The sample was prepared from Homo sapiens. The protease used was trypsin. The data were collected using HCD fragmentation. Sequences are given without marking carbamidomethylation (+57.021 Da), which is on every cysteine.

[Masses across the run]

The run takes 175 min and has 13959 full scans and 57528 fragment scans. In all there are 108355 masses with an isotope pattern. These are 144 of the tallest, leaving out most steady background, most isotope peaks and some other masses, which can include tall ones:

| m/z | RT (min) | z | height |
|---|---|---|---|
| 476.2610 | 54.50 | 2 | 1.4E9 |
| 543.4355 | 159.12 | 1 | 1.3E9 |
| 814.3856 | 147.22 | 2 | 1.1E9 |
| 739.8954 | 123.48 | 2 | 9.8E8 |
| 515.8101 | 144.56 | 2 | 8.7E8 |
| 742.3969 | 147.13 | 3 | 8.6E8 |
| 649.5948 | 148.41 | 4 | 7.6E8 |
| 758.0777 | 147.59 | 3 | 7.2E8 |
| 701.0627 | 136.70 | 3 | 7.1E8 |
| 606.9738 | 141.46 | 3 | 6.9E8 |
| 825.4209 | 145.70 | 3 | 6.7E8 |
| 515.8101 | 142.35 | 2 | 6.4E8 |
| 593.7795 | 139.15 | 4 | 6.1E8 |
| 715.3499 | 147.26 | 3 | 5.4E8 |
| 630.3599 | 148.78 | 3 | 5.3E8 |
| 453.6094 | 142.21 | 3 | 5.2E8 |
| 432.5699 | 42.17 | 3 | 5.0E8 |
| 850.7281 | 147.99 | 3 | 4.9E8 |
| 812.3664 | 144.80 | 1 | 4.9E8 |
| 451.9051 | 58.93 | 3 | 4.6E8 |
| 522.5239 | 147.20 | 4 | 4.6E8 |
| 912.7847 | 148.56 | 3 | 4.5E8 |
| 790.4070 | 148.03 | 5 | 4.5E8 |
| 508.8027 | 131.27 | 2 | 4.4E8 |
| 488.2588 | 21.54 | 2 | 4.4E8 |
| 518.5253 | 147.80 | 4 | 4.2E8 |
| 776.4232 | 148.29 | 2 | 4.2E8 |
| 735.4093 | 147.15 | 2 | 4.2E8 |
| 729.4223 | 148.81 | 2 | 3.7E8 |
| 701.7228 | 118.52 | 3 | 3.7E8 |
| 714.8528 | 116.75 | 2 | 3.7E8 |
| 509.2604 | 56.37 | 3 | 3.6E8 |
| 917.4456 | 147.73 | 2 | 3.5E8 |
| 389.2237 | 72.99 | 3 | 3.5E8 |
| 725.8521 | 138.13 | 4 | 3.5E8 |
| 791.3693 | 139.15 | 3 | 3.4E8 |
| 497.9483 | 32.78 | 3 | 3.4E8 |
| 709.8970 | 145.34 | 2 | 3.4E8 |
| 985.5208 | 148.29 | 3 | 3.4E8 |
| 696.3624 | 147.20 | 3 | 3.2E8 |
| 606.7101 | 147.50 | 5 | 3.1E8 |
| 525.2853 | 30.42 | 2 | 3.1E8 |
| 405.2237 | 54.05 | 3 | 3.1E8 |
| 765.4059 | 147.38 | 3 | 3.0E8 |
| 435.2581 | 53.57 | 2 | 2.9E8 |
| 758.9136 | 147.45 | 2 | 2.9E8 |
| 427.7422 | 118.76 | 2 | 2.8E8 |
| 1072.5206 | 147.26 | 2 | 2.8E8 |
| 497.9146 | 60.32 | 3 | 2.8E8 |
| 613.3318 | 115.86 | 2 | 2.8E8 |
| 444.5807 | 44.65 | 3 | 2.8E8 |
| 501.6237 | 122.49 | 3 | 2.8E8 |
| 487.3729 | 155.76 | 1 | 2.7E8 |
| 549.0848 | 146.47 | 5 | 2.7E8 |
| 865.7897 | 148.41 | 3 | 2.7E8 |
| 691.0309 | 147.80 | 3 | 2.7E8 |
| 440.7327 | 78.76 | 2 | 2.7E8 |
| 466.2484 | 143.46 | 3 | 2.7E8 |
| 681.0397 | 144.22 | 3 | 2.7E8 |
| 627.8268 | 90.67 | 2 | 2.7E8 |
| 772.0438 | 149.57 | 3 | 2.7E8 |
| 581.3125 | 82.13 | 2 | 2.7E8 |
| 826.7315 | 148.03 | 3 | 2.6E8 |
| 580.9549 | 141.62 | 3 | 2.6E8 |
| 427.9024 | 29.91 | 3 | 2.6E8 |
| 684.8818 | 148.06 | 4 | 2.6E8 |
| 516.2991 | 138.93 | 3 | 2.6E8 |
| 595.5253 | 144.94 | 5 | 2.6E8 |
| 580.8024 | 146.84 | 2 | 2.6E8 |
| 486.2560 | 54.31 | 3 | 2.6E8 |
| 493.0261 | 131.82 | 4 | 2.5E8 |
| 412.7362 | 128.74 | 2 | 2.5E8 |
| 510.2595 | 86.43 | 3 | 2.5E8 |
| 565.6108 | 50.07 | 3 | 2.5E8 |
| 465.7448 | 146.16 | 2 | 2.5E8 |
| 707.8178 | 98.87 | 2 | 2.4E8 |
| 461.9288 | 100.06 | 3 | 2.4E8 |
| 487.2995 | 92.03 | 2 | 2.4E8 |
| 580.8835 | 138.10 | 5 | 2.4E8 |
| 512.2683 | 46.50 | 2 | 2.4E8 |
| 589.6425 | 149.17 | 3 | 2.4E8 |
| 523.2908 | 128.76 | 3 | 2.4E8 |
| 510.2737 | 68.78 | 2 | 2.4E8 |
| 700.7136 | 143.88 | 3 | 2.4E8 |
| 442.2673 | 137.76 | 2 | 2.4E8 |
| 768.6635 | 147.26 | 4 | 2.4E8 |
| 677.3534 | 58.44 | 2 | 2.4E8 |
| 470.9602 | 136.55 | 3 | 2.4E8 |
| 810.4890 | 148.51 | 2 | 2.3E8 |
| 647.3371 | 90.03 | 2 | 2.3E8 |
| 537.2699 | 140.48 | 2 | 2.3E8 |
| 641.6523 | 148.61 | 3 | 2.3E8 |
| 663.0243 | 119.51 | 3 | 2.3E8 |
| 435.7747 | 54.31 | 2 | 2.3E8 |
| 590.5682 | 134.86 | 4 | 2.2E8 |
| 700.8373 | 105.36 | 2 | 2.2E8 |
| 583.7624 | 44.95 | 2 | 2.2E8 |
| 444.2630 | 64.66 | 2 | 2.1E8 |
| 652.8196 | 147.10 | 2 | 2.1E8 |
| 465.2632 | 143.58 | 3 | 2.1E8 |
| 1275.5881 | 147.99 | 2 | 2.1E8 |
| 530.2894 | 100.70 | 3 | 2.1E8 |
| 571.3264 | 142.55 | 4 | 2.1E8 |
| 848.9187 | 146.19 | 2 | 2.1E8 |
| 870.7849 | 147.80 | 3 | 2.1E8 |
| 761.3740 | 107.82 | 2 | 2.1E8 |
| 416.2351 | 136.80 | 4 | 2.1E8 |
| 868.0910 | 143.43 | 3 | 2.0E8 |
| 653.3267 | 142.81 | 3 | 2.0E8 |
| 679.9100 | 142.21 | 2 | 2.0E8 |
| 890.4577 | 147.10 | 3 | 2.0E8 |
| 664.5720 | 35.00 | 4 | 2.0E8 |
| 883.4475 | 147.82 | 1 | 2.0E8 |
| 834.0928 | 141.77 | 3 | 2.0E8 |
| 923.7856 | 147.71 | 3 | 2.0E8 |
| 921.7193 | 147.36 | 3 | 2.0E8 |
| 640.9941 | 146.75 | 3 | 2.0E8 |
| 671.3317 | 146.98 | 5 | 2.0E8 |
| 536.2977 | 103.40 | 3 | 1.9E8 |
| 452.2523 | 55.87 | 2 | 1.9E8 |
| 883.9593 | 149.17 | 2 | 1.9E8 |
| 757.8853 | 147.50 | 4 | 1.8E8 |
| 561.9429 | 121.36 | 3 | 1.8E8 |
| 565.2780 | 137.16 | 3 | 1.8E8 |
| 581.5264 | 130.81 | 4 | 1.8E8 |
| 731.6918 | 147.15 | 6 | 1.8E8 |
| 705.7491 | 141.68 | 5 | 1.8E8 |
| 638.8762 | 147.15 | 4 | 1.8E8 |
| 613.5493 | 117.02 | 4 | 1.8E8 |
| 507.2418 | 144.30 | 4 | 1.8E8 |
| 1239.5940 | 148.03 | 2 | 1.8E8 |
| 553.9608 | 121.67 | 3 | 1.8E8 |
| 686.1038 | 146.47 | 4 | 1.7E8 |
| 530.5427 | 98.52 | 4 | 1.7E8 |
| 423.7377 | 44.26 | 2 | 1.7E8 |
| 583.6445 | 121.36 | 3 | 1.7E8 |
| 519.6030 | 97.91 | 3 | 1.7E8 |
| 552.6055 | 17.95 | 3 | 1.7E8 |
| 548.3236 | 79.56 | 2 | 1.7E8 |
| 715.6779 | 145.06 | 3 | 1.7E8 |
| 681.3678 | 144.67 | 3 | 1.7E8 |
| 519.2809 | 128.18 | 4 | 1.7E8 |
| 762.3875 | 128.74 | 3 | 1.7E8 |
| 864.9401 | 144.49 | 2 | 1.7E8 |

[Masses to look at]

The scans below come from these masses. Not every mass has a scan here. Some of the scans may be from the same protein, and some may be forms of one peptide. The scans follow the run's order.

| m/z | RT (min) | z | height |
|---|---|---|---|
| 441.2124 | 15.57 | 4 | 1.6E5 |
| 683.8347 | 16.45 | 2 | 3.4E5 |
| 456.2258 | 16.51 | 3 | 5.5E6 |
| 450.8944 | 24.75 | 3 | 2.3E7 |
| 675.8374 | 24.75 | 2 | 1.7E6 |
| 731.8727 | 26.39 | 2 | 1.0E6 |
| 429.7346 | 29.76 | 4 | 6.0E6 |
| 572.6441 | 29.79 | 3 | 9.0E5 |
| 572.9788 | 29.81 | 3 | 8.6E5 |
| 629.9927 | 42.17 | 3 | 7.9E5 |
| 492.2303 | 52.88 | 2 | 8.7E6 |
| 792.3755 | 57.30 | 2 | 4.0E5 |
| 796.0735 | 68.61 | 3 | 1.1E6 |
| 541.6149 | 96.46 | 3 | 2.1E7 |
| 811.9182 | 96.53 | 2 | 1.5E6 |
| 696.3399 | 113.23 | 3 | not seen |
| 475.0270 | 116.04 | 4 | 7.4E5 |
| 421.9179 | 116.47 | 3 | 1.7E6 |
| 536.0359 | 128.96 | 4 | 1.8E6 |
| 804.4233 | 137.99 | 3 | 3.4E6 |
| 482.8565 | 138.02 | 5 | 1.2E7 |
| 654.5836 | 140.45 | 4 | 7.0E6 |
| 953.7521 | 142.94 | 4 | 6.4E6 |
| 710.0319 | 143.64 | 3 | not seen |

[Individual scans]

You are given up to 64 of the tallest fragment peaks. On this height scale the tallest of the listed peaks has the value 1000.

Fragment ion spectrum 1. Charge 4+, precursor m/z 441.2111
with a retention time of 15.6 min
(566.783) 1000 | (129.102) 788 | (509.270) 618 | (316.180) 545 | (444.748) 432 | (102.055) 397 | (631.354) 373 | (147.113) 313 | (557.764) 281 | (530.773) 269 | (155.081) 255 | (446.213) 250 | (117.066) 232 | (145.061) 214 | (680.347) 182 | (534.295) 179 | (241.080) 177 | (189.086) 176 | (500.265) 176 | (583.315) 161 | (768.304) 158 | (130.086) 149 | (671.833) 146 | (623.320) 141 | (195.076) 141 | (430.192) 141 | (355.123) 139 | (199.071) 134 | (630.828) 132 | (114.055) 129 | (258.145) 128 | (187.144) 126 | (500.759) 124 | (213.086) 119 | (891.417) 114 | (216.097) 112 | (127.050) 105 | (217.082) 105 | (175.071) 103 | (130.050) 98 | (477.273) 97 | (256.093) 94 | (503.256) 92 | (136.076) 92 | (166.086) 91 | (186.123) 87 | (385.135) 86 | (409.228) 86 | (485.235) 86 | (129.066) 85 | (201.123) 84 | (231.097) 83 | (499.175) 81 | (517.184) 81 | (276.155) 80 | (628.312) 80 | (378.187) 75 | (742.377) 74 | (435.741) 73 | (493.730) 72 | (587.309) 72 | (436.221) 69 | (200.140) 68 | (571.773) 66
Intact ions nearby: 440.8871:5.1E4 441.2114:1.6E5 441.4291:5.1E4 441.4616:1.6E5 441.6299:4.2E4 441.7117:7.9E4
Ions assigned: 147.113 y1 | 276.155 y2 | 409.228 y6++ | 444.748 y7++ | 509.270 y8++ | 566.783 y9++ | 378.187 y9+++ | 623.320 y10++ | 680.347 y11++ | 145.061 b2 | 517.184 b5 | 129.102 y1-H2O | 130.086 y1-NH3 | 258.145 y2-H2O | 435.741 y7-H2O++ | 500.265 y8-H2O++ | 500.759 y8-NH3++ | 671.833 y11-NH3++ | 127.050 b2-H2O | 256.093 b3-H2O | 385.135 b4-H2O | 499.175 b5-H2O | 117.066 a2 | 189.086 int(SE-CO) | 199.071 int(SE-H2O) | 217.082 int(SE) | 102.055 imm. E
Shortlist: {"GSEENLDEAREQKEK": "near certain, 99%"}

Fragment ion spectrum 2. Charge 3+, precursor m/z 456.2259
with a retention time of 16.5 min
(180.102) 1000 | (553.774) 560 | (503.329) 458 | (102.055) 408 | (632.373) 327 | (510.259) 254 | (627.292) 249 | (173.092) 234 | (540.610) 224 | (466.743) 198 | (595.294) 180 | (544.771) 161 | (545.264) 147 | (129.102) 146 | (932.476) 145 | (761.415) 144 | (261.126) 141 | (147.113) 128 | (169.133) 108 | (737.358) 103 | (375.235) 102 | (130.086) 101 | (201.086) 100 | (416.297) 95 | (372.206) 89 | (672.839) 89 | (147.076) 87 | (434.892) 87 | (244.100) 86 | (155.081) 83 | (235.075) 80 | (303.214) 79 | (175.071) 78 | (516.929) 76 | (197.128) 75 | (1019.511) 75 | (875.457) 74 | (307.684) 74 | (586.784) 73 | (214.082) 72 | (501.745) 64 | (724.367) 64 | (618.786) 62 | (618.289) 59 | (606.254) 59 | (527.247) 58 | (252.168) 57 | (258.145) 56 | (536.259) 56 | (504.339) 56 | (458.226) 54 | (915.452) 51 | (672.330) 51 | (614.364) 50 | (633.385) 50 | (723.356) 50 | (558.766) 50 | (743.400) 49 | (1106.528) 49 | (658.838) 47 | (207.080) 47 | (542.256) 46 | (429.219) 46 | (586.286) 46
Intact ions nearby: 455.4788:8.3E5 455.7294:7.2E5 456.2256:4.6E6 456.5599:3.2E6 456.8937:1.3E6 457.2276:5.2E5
Ions assigned: 147.113 y1 | 303.214 y2 | 416.297 y3 | 503.329 y4 | 252.168 y4++ | 632.373 y5 | 761.415 y6 | 875.457 y7 | 932.476 y8 | 466.743 y8++ | 1019.511 y9 | 510.259 y9++ | 553.774 y10++ | 627.292 y11++ | 261.126 b2 | 606.254 b6 | 129.102 y1-H2O | 130.086 y1-NH3 | 614.364 y5-H2O | 307.684 y5-H2O++ | 743.400 y6-H2O | 372.206 y6-H2O++ | 915.452 y8-NH3 | 458.226 y8-NH3++ | 501.745 y9-NH3++ | 544.771 y10-H2O++ | 545.264 y10-NH3++ | 595.294 y11-CH4SO++ | 618.289 y11-H2O++ | 197.128 b2-CH4SO | 542.256 b6-CH4SO | 434.892 p-CH4SO+++ | 147.076 int(SS-CO) | 175.071 int(SS) | 207.080 int(M[+15.9949]S-CO) | 235.075 int(M[+15.9949]S) | 102.055 imm. E | 618.786 y11-H2O++ iso1
Shortlist: {"LM[+15.9949]SSGNEESLRK": "near certain, 99%"}

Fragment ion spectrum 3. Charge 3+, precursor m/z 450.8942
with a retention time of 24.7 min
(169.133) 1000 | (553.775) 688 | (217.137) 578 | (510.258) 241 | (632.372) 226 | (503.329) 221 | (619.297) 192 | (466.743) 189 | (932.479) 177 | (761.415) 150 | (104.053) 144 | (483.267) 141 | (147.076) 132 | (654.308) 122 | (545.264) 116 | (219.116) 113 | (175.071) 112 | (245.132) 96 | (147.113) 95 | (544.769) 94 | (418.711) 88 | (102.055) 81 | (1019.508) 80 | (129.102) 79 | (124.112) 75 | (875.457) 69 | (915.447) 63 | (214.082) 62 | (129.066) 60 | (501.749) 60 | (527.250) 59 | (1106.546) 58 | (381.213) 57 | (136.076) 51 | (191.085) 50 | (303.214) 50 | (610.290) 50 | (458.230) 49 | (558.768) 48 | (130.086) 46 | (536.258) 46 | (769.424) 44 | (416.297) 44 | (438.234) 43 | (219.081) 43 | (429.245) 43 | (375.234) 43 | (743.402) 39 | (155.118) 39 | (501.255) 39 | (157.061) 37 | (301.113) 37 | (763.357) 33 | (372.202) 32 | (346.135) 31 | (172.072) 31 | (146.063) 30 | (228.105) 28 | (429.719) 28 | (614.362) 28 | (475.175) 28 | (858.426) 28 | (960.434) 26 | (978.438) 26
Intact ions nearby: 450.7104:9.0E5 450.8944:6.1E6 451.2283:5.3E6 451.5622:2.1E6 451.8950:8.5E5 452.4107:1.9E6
Compared with scan 2, this peptide measures about 16.00 Da lighter. Recurring here: scan 2's y5, y6, y7, y8, y8++, y9, y9++ and y10++. Shifted by that mass, divided by the ion's charge: scan 2's b2 to 245.132, y11++ to 619.297.
Ions assigned: 147.113 y1 | 303.214 y2 | 416.297 y3 | 503.329 y4 | 632.372 y5 | 761.415 y6 | 381.213 y6++ | 875.457 y7 | 438.234 y7++ | 932.479 y8 | 466.743 y8++ | 1019.508 y9 | 510.258 y9++ | 1106.546 y10 | 553.775 y10++ | 619.297 y11++ | 245.132 b2 | 129.102 y1-H2O | 130.086 y1-NH3 | 614.362 y5-H2O | 743.402 y6-H2O | 372.202 y6-H2O++ | 858.426 y7-NH3 | 429.719 y7-NH3++ | 915.447 y8-NH3 | 458.230 y8-NH3++ | 501.255 y9-H2O++ | 501.749 y9-NH3++ | 544.769 y10-H2O++ | 545.264 y10-NH3++ | 610.290 y11-H2O++ | 217.137 a2 | 147.076 int(SS-CO) | 157.061 int(SS-H2O) | 172.072 int(GN) | 175.071 int(SS) | 191.085 int(MS-CO) | 219.081 int(MS) | 301.113 int(GNE) | 346.135 int(SSGN) | 102.055 imm. E | 104.053 imm. M
Shortlist: {"LMSSGNEESLRK": "near certain, 99%"}

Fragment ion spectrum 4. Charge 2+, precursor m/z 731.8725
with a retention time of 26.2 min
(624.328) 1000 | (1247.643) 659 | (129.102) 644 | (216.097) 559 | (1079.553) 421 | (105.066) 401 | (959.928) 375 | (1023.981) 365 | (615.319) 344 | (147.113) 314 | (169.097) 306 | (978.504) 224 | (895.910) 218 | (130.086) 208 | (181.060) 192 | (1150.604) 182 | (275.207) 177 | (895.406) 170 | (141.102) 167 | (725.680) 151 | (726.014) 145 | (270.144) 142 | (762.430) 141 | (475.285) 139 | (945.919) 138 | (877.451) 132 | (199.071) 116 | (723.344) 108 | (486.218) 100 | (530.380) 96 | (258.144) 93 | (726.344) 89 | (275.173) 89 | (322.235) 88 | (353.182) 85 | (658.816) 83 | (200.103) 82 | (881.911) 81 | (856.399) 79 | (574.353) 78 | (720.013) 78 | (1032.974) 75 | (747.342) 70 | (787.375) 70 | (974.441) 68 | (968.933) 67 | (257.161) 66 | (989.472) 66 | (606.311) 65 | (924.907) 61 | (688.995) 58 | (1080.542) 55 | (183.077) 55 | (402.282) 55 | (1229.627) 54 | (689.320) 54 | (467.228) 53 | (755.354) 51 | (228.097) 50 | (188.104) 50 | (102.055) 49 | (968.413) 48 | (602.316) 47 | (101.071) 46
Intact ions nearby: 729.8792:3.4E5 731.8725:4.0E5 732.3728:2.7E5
Ions assigned: 147.113 y1 | 275.173 y2 | 475.285 y4 | 574.353 y5 | 762.430 y7 | 877.451 y8 | 978.504 y9 | 1079.553 y10 | 1150.604 y11 | 1247.643 y12 | 624.328 y12++ | 216.097 b2 | 129.102 y1-H2O | 130.086 y1-NH3 | 257.161 y2-H2O | 258.144 y2-NH3 | 1229.627 y12-H2O | 615.319 y12-H2O++ | 199.071 b2-NH3 | 467.228 b5-H2O | 188.104 a2 | 141.102 int(PA-CO) | 169.097 int(PA) | 270.144 int(PAT) | 486.218 int(PATTD) | 101.071 imm. Q
Shortlist: {"SQPATTDSTVTVQK": "near certain, 99%"}

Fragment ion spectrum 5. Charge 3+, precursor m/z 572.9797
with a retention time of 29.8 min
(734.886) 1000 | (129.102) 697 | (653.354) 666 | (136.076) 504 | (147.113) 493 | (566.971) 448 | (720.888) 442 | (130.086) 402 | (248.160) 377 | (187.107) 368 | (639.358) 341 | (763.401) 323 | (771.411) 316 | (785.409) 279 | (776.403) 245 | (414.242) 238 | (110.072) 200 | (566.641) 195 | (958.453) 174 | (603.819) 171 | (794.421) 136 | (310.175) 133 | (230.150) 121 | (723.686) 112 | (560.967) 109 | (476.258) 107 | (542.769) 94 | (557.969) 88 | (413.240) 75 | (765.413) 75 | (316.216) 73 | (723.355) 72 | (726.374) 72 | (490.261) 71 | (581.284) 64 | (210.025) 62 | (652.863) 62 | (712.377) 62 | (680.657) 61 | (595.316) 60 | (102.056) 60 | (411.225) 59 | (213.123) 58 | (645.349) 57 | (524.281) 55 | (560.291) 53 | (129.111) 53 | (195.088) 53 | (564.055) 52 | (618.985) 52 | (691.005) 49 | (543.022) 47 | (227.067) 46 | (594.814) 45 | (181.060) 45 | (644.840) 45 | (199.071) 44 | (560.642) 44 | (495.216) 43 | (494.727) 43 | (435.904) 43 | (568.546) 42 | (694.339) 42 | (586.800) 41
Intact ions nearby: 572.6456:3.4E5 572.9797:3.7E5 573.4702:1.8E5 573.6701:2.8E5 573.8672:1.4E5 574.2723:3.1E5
Ions assigned: 147.113 y1 | 248.160 y2 | 411.225 y3 | 765.413 y7 | 195.088 b2 | 581.284 b5 | 476.258 b8++ | 603.819 b11++ | 653.354 b12++ | 734.886 b13++ | 785.409 b14++ | 129.102 y1-H2O | 130.086 y1-NH3 | 230.150 y2-H2O | 594.814 b11-H2O++ | 644.840 b12-NH3++ | 726.374 b13-NH3++ | 776.403 b14-H2O++ | 566.641 p-H2O+++ | 566.971 p-NH3+++ | 187.107 int(SV) | 102.056 imm. E | 110.072 imm. H | 136.076 imm. Y | 595.316 b11-H2O++ iso1
Shortlist: {"HGRTETIRPASVYTK isolated at M+1": "near certain, 99%"}

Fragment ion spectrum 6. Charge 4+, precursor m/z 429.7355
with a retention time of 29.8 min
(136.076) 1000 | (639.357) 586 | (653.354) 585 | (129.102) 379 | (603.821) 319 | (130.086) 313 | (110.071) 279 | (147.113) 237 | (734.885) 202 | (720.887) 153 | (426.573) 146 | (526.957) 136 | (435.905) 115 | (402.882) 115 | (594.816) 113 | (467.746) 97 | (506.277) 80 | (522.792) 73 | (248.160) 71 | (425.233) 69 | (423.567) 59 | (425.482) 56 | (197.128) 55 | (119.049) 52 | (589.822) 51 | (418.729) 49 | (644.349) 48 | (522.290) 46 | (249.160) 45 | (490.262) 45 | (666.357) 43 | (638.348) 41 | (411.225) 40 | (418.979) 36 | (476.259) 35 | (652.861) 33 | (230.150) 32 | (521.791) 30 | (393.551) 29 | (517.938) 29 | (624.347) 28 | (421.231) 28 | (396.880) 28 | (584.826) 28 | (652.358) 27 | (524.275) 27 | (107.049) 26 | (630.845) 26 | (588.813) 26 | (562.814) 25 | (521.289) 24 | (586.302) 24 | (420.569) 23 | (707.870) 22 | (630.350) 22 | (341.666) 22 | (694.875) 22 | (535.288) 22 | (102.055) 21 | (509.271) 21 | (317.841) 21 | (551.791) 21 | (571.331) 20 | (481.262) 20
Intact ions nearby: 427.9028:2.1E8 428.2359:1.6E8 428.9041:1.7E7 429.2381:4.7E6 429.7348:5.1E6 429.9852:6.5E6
Ions assigned: 147.113 y1 | 248.160 y2 | 411.225 y3 | 526.957 y14+++ | 341.666 b6++ | 476.259 b8++ | 317.841 b8+++ | 603.821 b11++ | 402.882 b11+++ | 653.354 b12++ | 435.905 b12+++ | 734.885 b13++ | 490.262 b13+++ | 129.102 y1-H2O | 130.086 y1-NH3 | 230.150 y2-H2O | 467.746 b8-NH3++ | 551.791 b10-NH3++ | 594.816 b11-H2O++ | 644.349 b12-H2O++ | 425.233 p-H2O++++ | 425.482 p-NH3++++ | 102.055 imm. E | 110.071 imm. H | 136.076 imm. Y
Shortlist: {"HGRTETIRPASVYTK": "near certain, 99%"}

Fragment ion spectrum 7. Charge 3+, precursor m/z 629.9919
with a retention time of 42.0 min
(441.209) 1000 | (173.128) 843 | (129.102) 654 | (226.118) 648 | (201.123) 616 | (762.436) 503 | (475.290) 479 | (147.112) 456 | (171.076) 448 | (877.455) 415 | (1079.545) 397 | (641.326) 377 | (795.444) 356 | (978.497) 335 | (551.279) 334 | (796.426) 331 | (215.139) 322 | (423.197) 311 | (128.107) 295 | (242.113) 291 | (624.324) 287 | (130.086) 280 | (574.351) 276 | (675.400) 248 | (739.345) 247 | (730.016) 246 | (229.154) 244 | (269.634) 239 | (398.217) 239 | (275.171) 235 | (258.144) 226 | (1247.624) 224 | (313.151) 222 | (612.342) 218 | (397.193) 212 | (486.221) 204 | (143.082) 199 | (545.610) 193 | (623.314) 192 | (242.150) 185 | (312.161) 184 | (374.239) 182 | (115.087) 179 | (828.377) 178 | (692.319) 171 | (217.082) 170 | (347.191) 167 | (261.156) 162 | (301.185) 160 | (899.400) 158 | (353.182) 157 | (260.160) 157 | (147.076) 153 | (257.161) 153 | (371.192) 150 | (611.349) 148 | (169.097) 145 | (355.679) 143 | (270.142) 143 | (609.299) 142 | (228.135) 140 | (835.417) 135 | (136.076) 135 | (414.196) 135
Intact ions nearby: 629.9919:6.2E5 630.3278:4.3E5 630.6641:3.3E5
Against scan 4, the neutral mass is about 425.22 Da heavier. Shared peaks include that scan's y4, y5, y7, y8, y9, y10, y12 and y12++. Moved by the same mass: scan 4's b2 to 641.326 (b6 here).
Ions assigned: 147.112 y1 | 275.171 y2 | 374.239 y3 | 475.290 y4 | 574.351 y5 | 675.400 y6 | 762.436 y7 | 877.455 y8 | 978.497 y9 | 1079.545 y10 | 1247.624 y12 | 624.324 y12++ | 201.123 b2 | 641.326 b6 | 129.102 y1-H2O | 130.086 y1-NH3 | 257.161 y2-H2O | 258.144 y2-NH3 | 835.417 y16-H2O++ | 623.314 b6-H2O | 173.128 a2 | 270.142 int(PAT) | 313.151 int(PQS) | 371.192 int(PATT) | 414.196 int(TPQS) | 441.209 int(PQSQ) | 486.221 int(PATTD) | 609.299 int(PQSQPA)
Shortlist: {"VTPQSQPATTDSTVTVQK": "near certain, 99%"}

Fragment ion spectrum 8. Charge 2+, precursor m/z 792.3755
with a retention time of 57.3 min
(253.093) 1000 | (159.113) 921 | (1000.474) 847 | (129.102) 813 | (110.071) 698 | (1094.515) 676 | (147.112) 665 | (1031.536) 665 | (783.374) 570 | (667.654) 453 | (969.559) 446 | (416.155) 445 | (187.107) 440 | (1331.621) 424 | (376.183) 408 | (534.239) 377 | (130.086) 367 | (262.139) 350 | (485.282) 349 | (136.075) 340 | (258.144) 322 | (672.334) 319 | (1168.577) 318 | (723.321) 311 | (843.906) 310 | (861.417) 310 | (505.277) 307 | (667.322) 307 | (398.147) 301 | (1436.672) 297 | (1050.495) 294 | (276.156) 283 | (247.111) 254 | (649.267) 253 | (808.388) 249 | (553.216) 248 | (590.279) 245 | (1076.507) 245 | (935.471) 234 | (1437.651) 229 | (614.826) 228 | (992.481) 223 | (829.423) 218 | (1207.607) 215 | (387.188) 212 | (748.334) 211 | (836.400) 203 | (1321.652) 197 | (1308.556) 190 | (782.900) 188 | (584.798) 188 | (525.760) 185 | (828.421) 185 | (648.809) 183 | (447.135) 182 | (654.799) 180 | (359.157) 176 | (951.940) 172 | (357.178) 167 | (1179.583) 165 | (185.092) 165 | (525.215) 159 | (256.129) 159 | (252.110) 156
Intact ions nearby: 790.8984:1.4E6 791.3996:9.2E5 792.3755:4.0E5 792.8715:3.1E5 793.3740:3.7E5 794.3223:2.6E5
Ions assigned: 147.112 y1 | 276.156 y2 | 534.239 y4 | 649.267 y5 | 748.334 y6 | 861.417 y7 | 1031.536 y9 | 1168.577 y10 | 584.798 y10++ | 253.093 b2 | 416.155 b3 | 553.216 b4 | 723.321 b6 | 836.400 b7 | 935.471 b8 | 1050.495 b9 | 525.760 b9++ | 590.279 b10++ | 654.799 b11++ | 1437.651 b12 | 129.102 y1-H2O | 130.086 y1-NH3 | 258.144 y2-H2O | 387.188 y3-H2O | 398.147 b3-H2O | 783.374 p-H2O++ | 110.071 imm. H | 136.075 imm. Y
Shortlist: {"HDYHGILVDEEEK": "very likely, 90%"}

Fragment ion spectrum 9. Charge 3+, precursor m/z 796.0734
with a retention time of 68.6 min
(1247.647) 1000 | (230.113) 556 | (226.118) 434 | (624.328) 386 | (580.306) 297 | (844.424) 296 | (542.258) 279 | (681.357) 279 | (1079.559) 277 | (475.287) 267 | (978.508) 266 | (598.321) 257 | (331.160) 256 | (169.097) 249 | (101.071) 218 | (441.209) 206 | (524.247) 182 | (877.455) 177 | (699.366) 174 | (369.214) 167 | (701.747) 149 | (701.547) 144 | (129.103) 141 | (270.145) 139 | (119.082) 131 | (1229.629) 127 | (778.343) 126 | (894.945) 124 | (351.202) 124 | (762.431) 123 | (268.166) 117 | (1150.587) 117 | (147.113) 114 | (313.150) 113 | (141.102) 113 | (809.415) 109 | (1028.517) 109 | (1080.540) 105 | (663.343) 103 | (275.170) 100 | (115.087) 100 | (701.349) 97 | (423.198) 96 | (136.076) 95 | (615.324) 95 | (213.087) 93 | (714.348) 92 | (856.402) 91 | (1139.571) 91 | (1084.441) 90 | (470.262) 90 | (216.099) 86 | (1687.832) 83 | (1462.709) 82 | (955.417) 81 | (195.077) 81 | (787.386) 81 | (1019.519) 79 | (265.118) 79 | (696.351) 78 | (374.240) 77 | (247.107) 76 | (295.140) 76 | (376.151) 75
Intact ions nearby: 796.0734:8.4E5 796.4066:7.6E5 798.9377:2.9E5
Against scan 7, the neutral mass is about 498.24 Da heavier. Shared peaks include scan 7's y3, y4, y7, y8, y9, y10, y12 and y12++. Shifted by that mass: scan 7's b2 to 699.366 (b7 here), b6 to 1139.571 (b11 here).
Ions assigned: 147.113 y1 | 275.170 y2 | 374.240 y3 | 475.287 y4 | 762.431 y7 | 877.455 y8 | 978.508 y9 | 1079.559 y10 | 1150.587 y11 | 1247.647 y12 | 624.328 y12++ | 1687.832 y16 | 844.424 y16++ | 894.945 y17++ | 1028.517 y20++ | 230.113 b2 | 331.160 b3 | 598.321 b6 | 699.366 b7 | 1139.571 b11 | 129.103 y1-H2O | 1229.629 y12-H2O | 615.324 y12-H2O++ | 787.386 y15-NH3++ | 1019.519 y20-H2O++ | 213.087 b2-NH3 | 313.150 b3-H2O | 580.306 b6-H2O | 681.357 b7-H2O | 141.102 int(PA-CO) | 169.097 int(PA) | 216.099 int(QS) | 226.118 int(PQ) | 268.166 int(PAV) | 270.145 int(TPA) | 369.214 int(TPAV) | 441.209 int(PQSQ) | 101.071 imm. Q
Shortlist: {"TQTPAVTPQSQPATTDSTVTVQK": "near certain, 99%"}

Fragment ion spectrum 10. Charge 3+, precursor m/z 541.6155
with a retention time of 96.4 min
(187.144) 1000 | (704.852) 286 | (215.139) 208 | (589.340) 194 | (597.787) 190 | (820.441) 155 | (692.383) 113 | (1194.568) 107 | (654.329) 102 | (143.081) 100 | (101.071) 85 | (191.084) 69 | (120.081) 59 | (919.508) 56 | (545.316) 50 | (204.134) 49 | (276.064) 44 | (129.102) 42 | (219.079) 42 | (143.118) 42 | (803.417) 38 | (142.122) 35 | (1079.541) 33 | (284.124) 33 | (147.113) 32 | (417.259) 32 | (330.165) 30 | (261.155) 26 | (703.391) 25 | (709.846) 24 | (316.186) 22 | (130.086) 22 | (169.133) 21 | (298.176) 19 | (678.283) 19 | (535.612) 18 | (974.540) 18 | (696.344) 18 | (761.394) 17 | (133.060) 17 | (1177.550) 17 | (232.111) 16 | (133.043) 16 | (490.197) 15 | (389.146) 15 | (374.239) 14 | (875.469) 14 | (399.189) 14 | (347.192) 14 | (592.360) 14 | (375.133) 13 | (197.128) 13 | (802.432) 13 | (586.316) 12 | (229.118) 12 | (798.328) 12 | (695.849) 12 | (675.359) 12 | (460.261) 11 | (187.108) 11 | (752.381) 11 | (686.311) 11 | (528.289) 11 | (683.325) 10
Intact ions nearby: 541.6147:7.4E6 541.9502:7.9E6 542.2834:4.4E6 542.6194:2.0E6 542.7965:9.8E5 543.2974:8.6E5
Ions assigned: 147.113 y1 | 204.134 y2 | 261.155 y3 | 417.259 y4 | 545.316 y5 | 692.383 y6 | 820.441 y7 | 919.508 y8 | 460.261 y8++ | 1079.541 y9 | 1194.568 y10 | 597.787 y10++ | 654.329 y11++ | 704.852 y12++ | 761.394 y13++ | 215.139 b2 | 316.186 b3 | 129.102 y1-H2O | 130.086 y1-NH3 | 187.108 y2-NH3 | 528.289 y5-NH3 | 675.359 y6-NH3 | 803.417 y7-NH3 | 1177.550 y10-NH3 | 695.849 y12-H2O++ | 696.344 y12-NH3++ | 197.128 b2-H2O | 298.176 b3-H2O | 686.311 b6-H2O | 187.144 a2 | 535.612 p-H2O+++ | 229.118 int(ID) | 276.064 int(DC) | 330.165 int(TID) | 375.133 int(DCV) | 389.146 int(IDC) | 490.197 int(TIDC) | 101.071 imm. Q | 120.081 imm. F | 133.043 imm. C(cam)
Shortlist: {"TLTIDCVQFQRGGK": "near certain, 99%"}

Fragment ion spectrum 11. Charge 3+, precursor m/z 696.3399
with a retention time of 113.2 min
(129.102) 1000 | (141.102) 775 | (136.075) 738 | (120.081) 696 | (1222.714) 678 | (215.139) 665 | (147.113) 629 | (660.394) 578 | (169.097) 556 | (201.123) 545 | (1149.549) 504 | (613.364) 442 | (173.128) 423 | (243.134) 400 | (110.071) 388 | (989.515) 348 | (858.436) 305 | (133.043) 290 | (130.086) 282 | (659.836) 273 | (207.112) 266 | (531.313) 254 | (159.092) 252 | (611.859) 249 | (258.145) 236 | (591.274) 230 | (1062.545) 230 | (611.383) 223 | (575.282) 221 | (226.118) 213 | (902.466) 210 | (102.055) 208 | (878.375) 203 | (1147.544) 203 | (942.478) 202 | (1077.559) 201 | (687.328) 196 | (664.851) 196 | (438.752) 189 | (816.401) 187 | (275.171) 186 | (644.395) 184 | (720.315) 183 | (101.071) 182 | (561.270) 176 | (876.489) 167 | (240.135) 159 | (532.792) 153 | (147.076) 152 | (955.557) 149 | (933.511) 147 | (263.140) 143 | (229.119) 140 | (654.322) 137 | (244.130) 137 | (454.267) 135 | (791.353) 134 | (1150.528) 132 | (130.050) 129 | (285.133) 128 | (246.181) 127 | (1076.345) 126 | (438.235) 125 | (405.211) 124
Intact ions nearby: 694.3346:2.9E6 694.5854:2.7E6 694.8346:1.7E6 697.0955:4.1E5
Ions assigned: 147.113 y1 | 405.211 y4 | 591.274 y6 | 720.315 y7 | 791.353 y8 | 878.375 y9 | 876.489 b8 | 438.752 b8++ | 933.511 b9 | 1062.545 b10 | 129.102 y1-H2O | 130.086 y1-NH3 | 207.112 a2 | 102.055 imm. E | 120.081 imm. F
Shortlist: {"SFVTRVSVGEFSAEGEGNSK": "very likely, 90%"}

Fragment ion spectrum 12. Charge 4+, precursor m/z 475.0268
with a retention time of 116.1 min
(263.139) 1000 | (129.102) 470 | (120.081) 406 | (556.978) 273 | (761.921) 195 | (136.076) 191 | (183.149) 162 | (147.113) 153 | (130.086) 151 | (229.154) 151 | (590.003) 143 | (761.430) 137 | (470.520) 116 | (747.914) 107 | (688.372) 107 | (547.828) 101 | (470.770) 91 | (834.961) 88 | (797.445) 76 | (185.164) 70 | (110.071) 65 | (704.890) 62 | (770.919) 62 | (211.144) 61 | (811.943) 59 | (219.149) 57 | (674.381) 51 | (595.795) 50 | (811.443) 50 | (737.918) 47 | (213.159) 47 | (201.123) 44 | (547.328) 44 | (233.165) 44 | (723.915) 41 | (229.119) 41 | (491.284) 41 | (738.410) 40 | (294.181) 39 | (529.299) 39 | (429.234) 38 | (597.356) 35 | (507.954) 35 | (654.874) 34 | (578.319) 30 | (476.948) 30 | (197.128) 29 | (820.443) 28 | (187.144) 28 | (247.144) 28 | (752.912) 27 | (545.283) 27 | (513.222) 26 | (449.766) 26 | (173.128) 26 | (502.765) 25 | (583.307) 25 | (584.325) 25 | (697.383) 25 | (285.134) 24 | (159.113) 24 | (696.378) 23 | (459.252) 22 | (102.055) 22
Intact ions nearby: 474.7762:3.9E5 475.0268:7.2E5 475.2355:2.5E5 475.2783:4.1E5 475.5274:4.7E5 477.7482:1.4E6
Ions assigned: 147.113 y1 | 294.181 y2 | 704.890 y12++ | 761.430 y13++ | 507.954 y13+++ | 834.961 y14++ | 556.978 y14+++ | 590.003 y15+++ | 129.102 y1-H2O | 130.086 y1-NH3 | 696.378 y12-NH3++ | 752.912 y13-NH3++ | 211.144 b2-NH3 | 688.372 b12-NH3++ | 470.520 p-NH3++++ | 120.081 imm. F | 136.076 imm. Y | 470.770 p-NH3++++ iso1
Shortlist: {"KVFLGRDTYGVRPLFK isolated at M+1": "very likely, 90%"}

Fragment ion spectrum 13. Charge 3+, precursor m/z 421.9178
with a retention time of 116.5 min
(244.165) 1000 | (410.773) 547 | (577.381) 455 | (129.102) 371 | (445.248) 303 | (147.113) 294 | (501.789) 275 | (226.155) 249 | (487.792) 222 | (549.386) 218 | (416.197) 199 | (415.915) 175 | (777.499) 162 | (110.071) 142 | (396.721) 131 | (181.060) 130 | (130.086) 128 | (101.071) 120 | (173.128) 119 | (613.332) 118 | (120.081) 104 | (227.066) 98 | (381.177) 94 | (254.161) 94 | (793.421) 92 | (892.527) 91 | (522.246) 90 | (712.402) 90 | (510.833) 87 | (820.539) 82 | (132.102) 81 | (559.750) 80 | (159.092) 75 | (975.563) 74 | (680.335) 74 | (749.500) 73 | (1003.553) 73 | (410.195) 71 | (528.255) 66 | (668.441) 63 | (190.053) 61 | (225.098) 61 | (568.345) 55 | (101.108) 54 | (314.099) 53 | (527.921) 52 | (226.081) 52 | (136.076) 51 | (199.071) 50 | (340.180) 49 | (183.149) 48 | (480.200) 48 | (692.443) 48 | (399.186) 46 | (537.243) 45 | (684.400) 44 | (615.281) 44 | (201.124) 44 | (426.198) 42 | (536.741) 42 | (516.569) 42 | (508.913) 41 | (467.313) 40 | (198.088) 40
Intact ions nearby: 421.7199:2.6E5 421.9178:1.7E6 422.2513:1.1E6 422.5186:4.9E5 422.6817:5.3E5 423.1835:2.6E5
Ions assigned: 147.113 y1 | 244.165 y2 | 820.539 y7 | 410.773 y7++ | 467.313 y8++ | 510.833 y9++ | 568.345 y10++ | 129.102 y1-H2O | 130.086 y1-NH3 | 226.155 y2-H2O | 226.081 b2-H2O | 227.066 b2-NH3 | 314.099 b3-NH3 | 426.198 b4-H2O | 680.335 b6-NH3 | 340.180 b6-H2O++ | 793.421 b7-NH3 | 396.721 b7-H2O++ | 445.248 b8-H2O++ | 1003.553 b9-NH3 | 501.789 b9-H2O++ | 101.071 a1 | 415.915 p-H2O+++ | 173.128 int(SL-CO) | 201.124 int(SL) | 254.161 int(PR) | 577.381 int(PRLPI) | 101.108 imm. K
Shortlist: {"QDSLPRLPIPK": "near certain, 99%"}

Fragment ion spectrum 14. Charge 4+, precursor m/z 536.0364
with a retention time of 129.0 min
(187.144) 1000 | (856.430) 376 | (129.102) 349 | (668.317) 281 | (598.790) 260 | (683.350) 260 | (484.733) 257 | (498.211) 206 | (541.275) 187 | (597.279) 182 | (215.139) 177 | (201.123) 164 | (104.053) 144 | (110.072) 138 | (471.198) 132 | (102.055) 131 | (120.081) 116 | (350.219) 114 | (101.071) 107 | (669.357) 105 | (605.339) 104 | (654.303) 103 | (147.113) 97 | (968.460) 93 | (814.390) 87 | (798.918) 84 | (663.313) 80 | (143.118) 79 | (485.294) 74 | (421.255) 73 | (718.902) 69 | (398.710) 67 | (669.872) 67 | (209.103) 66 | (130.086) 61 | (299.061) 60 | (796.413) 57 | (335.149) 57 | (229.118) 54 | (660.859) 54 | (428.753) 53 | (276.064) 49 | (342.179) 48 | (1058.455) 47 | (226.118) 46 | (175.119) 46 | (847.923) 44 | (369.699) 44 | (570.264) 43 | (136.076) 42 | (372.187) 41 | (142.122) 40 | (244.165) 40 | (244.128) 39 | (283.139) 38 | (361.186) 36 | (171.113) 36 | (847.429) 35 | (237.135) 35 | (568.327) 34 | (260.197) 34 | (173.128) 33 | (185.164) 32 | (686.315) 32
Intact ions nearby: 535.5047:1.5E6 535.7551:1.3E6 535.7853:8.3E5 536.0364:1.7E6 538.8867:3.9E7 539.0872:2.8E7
Ions assigned: 147.113 y1 | 260.197 y2 | 605.339 y10++ | 718.902 y12++ | 798.918 y13++ | 856.430 y14++ | 215.139 b2 | 129.102 y1-H2O | 130.086 y1-NH3 | 660.859 y11-NH3++ | 847.429 y14-H2O++ | 847.923 y14-NH3++ | 686.315 b6-H2O | 187.144 a2 | 372.187 int(GGKE) | 101.071 imm. Q | 102.055 imm. E | 120.081 imm. F
Shortlist: {"TLTIDCVQFQRGGKEFLK isolated at M+1": "very likely, 90%"}

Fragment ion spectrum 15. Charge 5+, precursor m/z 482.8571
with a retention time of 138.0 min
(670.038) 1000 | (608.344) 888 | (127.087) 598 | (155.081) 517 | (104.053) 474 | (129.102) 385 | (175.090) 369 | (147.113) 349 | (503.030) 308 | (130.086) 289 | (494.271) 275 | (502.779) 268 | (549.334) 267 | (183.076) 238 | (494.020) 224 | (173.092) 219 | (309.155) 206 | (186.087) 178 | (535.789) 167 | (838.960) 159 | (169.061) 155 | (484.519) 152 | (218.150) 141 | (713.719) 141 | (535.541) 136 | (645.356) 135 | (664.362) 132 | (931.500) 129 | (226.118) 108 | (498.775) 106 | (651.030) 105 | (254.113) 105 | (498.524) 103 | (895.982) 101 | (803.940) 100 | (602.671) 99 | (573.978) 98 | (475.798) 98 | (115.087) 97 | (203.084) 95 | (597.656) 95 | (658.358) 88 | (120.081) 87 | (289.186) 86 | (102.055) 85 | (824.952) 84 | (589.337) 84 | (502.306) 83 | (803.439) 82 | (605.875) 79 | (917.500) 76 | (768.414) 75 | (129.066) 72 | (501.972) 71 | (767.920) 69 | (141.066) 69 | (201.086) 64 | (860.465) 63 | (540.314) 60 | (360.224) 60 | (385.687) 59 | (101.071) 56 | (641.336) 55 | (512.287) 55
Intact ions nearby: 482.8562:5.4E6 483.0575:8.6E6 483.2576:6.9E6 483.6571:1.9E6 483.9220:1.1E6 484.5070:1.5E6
Ions assigned: 147.113 y1 | 218.150 y2 | 289.186 y3 | 360.224 y4 | 475.798 y9++ | 549.334 y10++ | 605.875 y11++ | 501.972 y13+++ | 540.314 y14+++ | 589.337 y15+++ | 608.344 y16+++ | 651.030 y17+++ | 670.038 y18+++ | 713.719 y19+++ | 201.086 b2 | 129.102 y1-H2O | 130.086 y1-NH3 | 183.076 b2-H2O | 254.113 b3-H2O | 102.055 a1 | 173.092 a2 | 175.090 int(AM-CO) | 186.087 int(GQ) | 203.084 int(AM) | 101.071 imm. Q | 104.053 imm. M | 120.081 imm. F | 502.306 y13+++ iso1
Shortlist: {"EAAMGQGFDRHLFALRHLAAAK": "near certain, 99%"}

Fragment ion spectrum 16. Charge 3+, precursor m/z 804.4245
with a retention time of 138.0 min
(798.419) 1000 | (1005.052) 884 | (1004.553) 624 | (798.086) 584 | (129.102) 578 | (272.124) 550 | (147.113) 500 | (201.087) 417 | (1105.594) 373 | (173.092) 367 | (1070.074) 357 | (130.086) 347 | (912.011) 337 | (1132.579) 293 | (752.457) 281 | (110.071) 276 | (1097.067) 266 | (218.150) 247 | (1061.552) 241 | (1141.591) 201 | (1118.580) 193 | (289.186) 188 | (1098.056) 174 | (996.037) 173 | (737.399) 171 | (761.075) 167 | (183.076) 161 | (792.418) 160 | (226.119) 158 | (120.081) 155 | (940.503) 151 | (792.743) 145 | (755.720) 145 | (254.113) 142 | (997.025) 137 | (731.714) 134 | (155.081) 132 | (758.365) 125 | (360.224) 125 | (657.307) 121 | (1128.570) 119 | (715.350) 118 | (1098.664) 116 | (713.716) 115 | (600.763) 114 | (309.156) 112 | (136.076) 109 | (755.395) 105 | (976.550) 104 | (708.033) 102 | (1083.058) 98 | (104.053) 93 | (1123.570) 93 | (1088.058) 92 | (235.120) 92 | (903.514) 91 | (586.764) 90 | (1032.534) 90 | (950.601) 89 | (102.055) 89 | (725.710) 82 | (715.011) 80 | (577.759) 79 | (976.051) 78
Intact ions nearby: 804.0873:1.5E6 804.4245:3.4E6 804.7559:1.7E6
Ions assigned: 147.113 y1 | 218.150 y2 | 289.186 y3 | 360.224 y4 | 950.601 y9 | 752.457 y13++ | 912.011 y16++ | 976.051 y17++ | 1004.553 y18++ | 1070.074 y19++ | 713.716 y19+++ | 1105.594 y20++ | 737.399 y20+++ | 761.075 y21+++ | 201.087 b2 | 272.124 b3 | 600.763 b11++ | 657.307 b12++ | 1061.552 b19++ | 1097.067 b20++ | 1132.579 b21++ | 129.102 y1-H2O | 130.086 y1-NH3 | 996.037 y18-NH3++ | 183.076 b2-H2O | 254.113 b3-H2O | 1088.058 b20-H2O++ | 1123.570 b21-H2O++ | 102.055 a1 | 173.092 a2 | 798.086 p-H2O+++ | 798.419 p-NH3+++ | 104.053 imm. M | 110.071 imm. H | 120.081 imm. F | 976.550 y17++ iso1 | 1005.052 y18++ iso1
Shortlist: {"EAAMGQGFDRHLFALRHLAAAK isolated at M+1": "near certain, 99%"}

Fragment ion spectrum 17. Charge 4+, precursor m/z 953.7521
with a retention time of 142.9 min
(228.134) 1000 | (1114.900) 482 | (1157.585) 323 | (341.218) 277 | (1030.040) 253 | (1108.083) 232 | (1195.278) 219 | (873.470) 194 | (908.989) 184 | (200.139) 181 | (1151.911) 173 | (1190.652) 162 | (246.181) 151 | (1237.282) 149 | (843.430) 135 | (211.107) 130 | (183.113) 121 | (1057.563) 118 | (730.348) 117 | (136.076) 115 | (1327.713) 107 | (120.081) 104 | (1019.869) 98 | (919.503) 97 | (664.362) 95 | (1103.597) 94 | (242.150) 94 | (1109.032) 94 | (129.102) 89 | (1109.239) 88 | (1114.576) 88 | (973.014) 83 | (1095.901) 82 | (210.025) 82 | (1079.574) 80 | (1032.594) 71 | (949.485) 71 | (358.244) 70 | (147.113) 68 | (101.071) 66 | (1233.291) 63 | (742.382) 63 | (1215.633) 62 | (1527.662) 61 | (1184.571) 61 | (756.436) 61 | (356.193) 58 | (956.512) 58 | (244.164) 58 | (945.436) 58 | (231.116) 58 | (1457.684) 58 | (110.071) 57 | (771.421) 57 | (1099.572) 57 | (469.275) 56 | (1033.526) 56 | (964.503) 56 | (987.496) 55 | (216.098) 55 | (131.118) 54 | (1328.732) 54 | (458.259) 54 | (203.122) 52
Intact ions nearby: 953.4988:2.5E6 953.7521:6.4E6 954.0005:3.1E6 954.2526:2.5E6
Ions assigned: 147.113 y1 | 246.181 y2 | 458.259 y4 | 756.436 y7 | 919.503 y8 | 1032.594 y9 | 1190.652 y11 | 1327.713 y12 | 664.362 y12++ | 771.421 y14++ | 873.470 y16++ | 908.989 y17++ | 973.014 y18++ | 1030.040 y19++ | 1079.574 y20++ | 1108.083 y21++ | 1019.869 y29+++ | 1057.563 y30+++ | 1095.901 y31+++ | 1114.900 y32+++ | 1157.585 y33+++ | 1195.278 y34+++ | 1233.291 y35+++ | 228.134 b2 | 341.218 b3 | 469.275 b4 | 742.382 b14++ | 1033.526 b20++ | 129.102 y1-H2O | 964.503 y18-NH3++ | 1099.572 y21-NH3++ | 211.107 b2-NH3 | 200.139 a2 | 216.098 int(TN) | 242.150 int(LQ) | 356.193 int(NLQ) | 101.071 imm. Q | 110.071 imm. H | 120.081 imm. F | 136.076 imm. Y
Shortlist: {"INLQGDIVDRGSTNLGVNQAGFTLHSAIYAARPDVK isolated at M+1": "near certain, 98%"}

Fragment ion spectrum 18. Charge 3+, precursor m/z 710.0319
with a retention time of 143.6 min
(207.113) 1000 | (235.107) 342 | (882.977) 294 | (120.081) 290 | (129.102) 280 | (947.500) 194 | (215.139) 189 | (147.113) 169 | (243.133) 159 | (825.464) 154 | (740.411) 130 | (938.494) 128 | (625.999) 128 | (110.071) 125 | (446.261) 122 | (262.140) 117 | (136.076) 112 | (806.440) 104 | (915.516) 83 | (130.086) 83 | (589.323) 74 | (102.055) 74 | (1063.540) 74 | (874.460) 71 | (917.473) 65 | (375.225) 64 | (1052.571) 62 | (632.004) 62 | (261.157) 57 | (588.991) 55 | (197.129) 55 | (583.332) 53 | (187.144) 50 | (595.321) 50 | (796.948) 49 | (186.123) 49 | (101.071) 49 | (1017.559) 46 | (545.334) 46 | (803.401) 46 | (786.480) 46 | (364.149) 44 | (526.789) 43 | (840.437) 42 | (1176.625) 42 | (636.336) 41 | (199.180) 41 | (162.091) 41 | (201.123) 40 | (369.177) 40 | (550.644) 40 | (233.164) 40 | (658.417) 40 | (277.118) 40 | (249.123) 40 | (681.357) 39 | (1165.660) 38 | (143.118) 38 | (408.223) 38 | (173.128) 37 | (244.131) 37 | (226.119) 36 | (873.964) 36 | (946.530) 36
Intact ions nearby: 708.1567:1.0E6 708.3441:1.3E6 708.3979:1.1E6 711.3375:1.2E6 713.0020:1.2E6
Ions assigned: 147.113 y1 | 262.140 y2 | 375.225 y3 | 446.261 y4 | 545.334 y5 | 658.417 y6 | 786.480 y7 | 915.516 y8 | 1052.571 y9 | 526.789 y9++ | 1165.660 y10 | 583.332 y10++ | 740.411 y13++ | 796.948 y14++ | 825.464 y15++ | 882.977 y16++ | 588.991 y16+++ | 947.500 y17++ | 632.004 y17+++ | 235.107 b2 | 364.149 b3 | 129.102 y1-H2O | 130.086 y1-NH3 | 244.131 y2-H2O | 873.964 y16-H2O++ | 874.460 y16-NH3++ | 938.494 y17-H2O++ | 207.113 a2 | 186.123 int(GK) | 215.139 int(EL-CO) | 243.133 int(EL) | 249.123 int(FE-CO) | 277.118 int(FE) | 101.071 imm. Q | 102.055 imm. E | 110.071 imm. H | 120.081 imm. F | 589.323 y16+++ iso1
Shortlist: {"SFEN[+0.9840]GIGKELHEQLVALDK": "near certain, 99%"}

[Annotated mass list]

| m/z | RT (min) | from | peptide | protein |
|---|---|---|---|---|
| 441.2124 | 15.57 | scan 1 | GSEENLDEAREQKEK | ADD1 |
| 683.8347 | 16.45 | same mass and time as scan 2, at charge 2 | LM[+15.9949]SSGNEESLRK | CPT2 |
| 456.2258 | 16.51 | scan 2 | LM[+15.9949]SSGNEESLRK | CPT2 |
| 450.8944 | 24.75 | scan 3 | LMSSGNEESLRK | CPT2 |
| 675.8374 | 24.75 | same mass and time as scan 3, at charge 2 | LMSSGNEESLRK | CPT2 |
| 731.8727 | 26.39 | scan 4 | SQPATTDSTVTVQK | CPT2 |
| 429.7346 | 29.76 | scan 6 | HGRTETIRPASVYTK | CPT2 |
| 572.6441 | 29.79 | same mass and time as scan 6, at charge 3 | HGRTETIRPASVYTK | CPT2 |
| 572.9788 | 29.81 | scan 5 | HGRTETIRPASVYTK isolated at M+1 | CPT2 |
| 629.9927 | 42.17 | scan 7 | VTPQSQPATTDSTVTVQK | CPT2 |
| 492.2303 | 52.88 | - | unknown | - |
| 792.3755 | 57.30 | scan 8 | HDYHGILVDEEEK | ADD1 |
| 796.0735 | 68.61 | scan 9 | TQTPAVTPQSQPATTDSTVTVQK | CPT2 |
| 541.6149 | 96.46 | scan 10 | TLTIDCVQFQRGGK | CPT2 |
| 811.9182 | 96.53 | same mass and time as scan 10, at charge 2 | TLTIDCVQFQRGGK | CPT2 |
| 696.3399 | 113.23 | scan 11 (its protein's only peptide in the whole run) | SFVTRVSVGEFSAEGEGNSK | STAU2 (rests on one peptide) |
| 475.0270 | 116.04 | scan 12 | KVFLGRDTYGVRPLFK isolated at M+1 | ASNS |
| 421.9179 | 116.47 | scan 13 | QDSLPRLPIPK | CPT2 |
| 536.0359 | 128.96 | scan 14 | TLTIDCVQFQRGGKEFLK isolated at M+1 | CPT2 |
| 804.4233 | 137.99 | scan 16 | EAAMGQGFDRHLFALRHLAAAK isolated at M+1 | CPT2 |
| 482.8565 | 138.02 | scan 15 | EAAMGQGFDRHLFALRHLAAAK | CPT2 |
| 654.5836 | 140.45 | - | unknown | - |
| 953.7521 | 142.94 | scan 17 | INLQGDIVDRGSTNLGVNQAGFTLHSAIYAARPDVK isolated at M+1 | ADD1 |
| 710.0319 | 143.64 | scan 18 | SFEN[+0.9840]GIGKELHEQLVALDK | CPT2 |

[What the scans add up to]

- Scans 1, 8 and 17: 3 peptides of Alpha-adducin (ADD1, P35611). These scans cover residues 200-235, 271-283 and 585-599 of its 737 residues.
- Scans 2, 3, 4, 5, 6, 7, 9, 10, 13, 14, 15, 16 and 18: 10 peptides of Carnitine O-palmitoyltransferase 2, mitochondrial (CPT2, P23786). These scans cover residues 46-56, 86-104, 306-317, 392-414, 440-457, 496-510 and 545-566 of its 658 residues.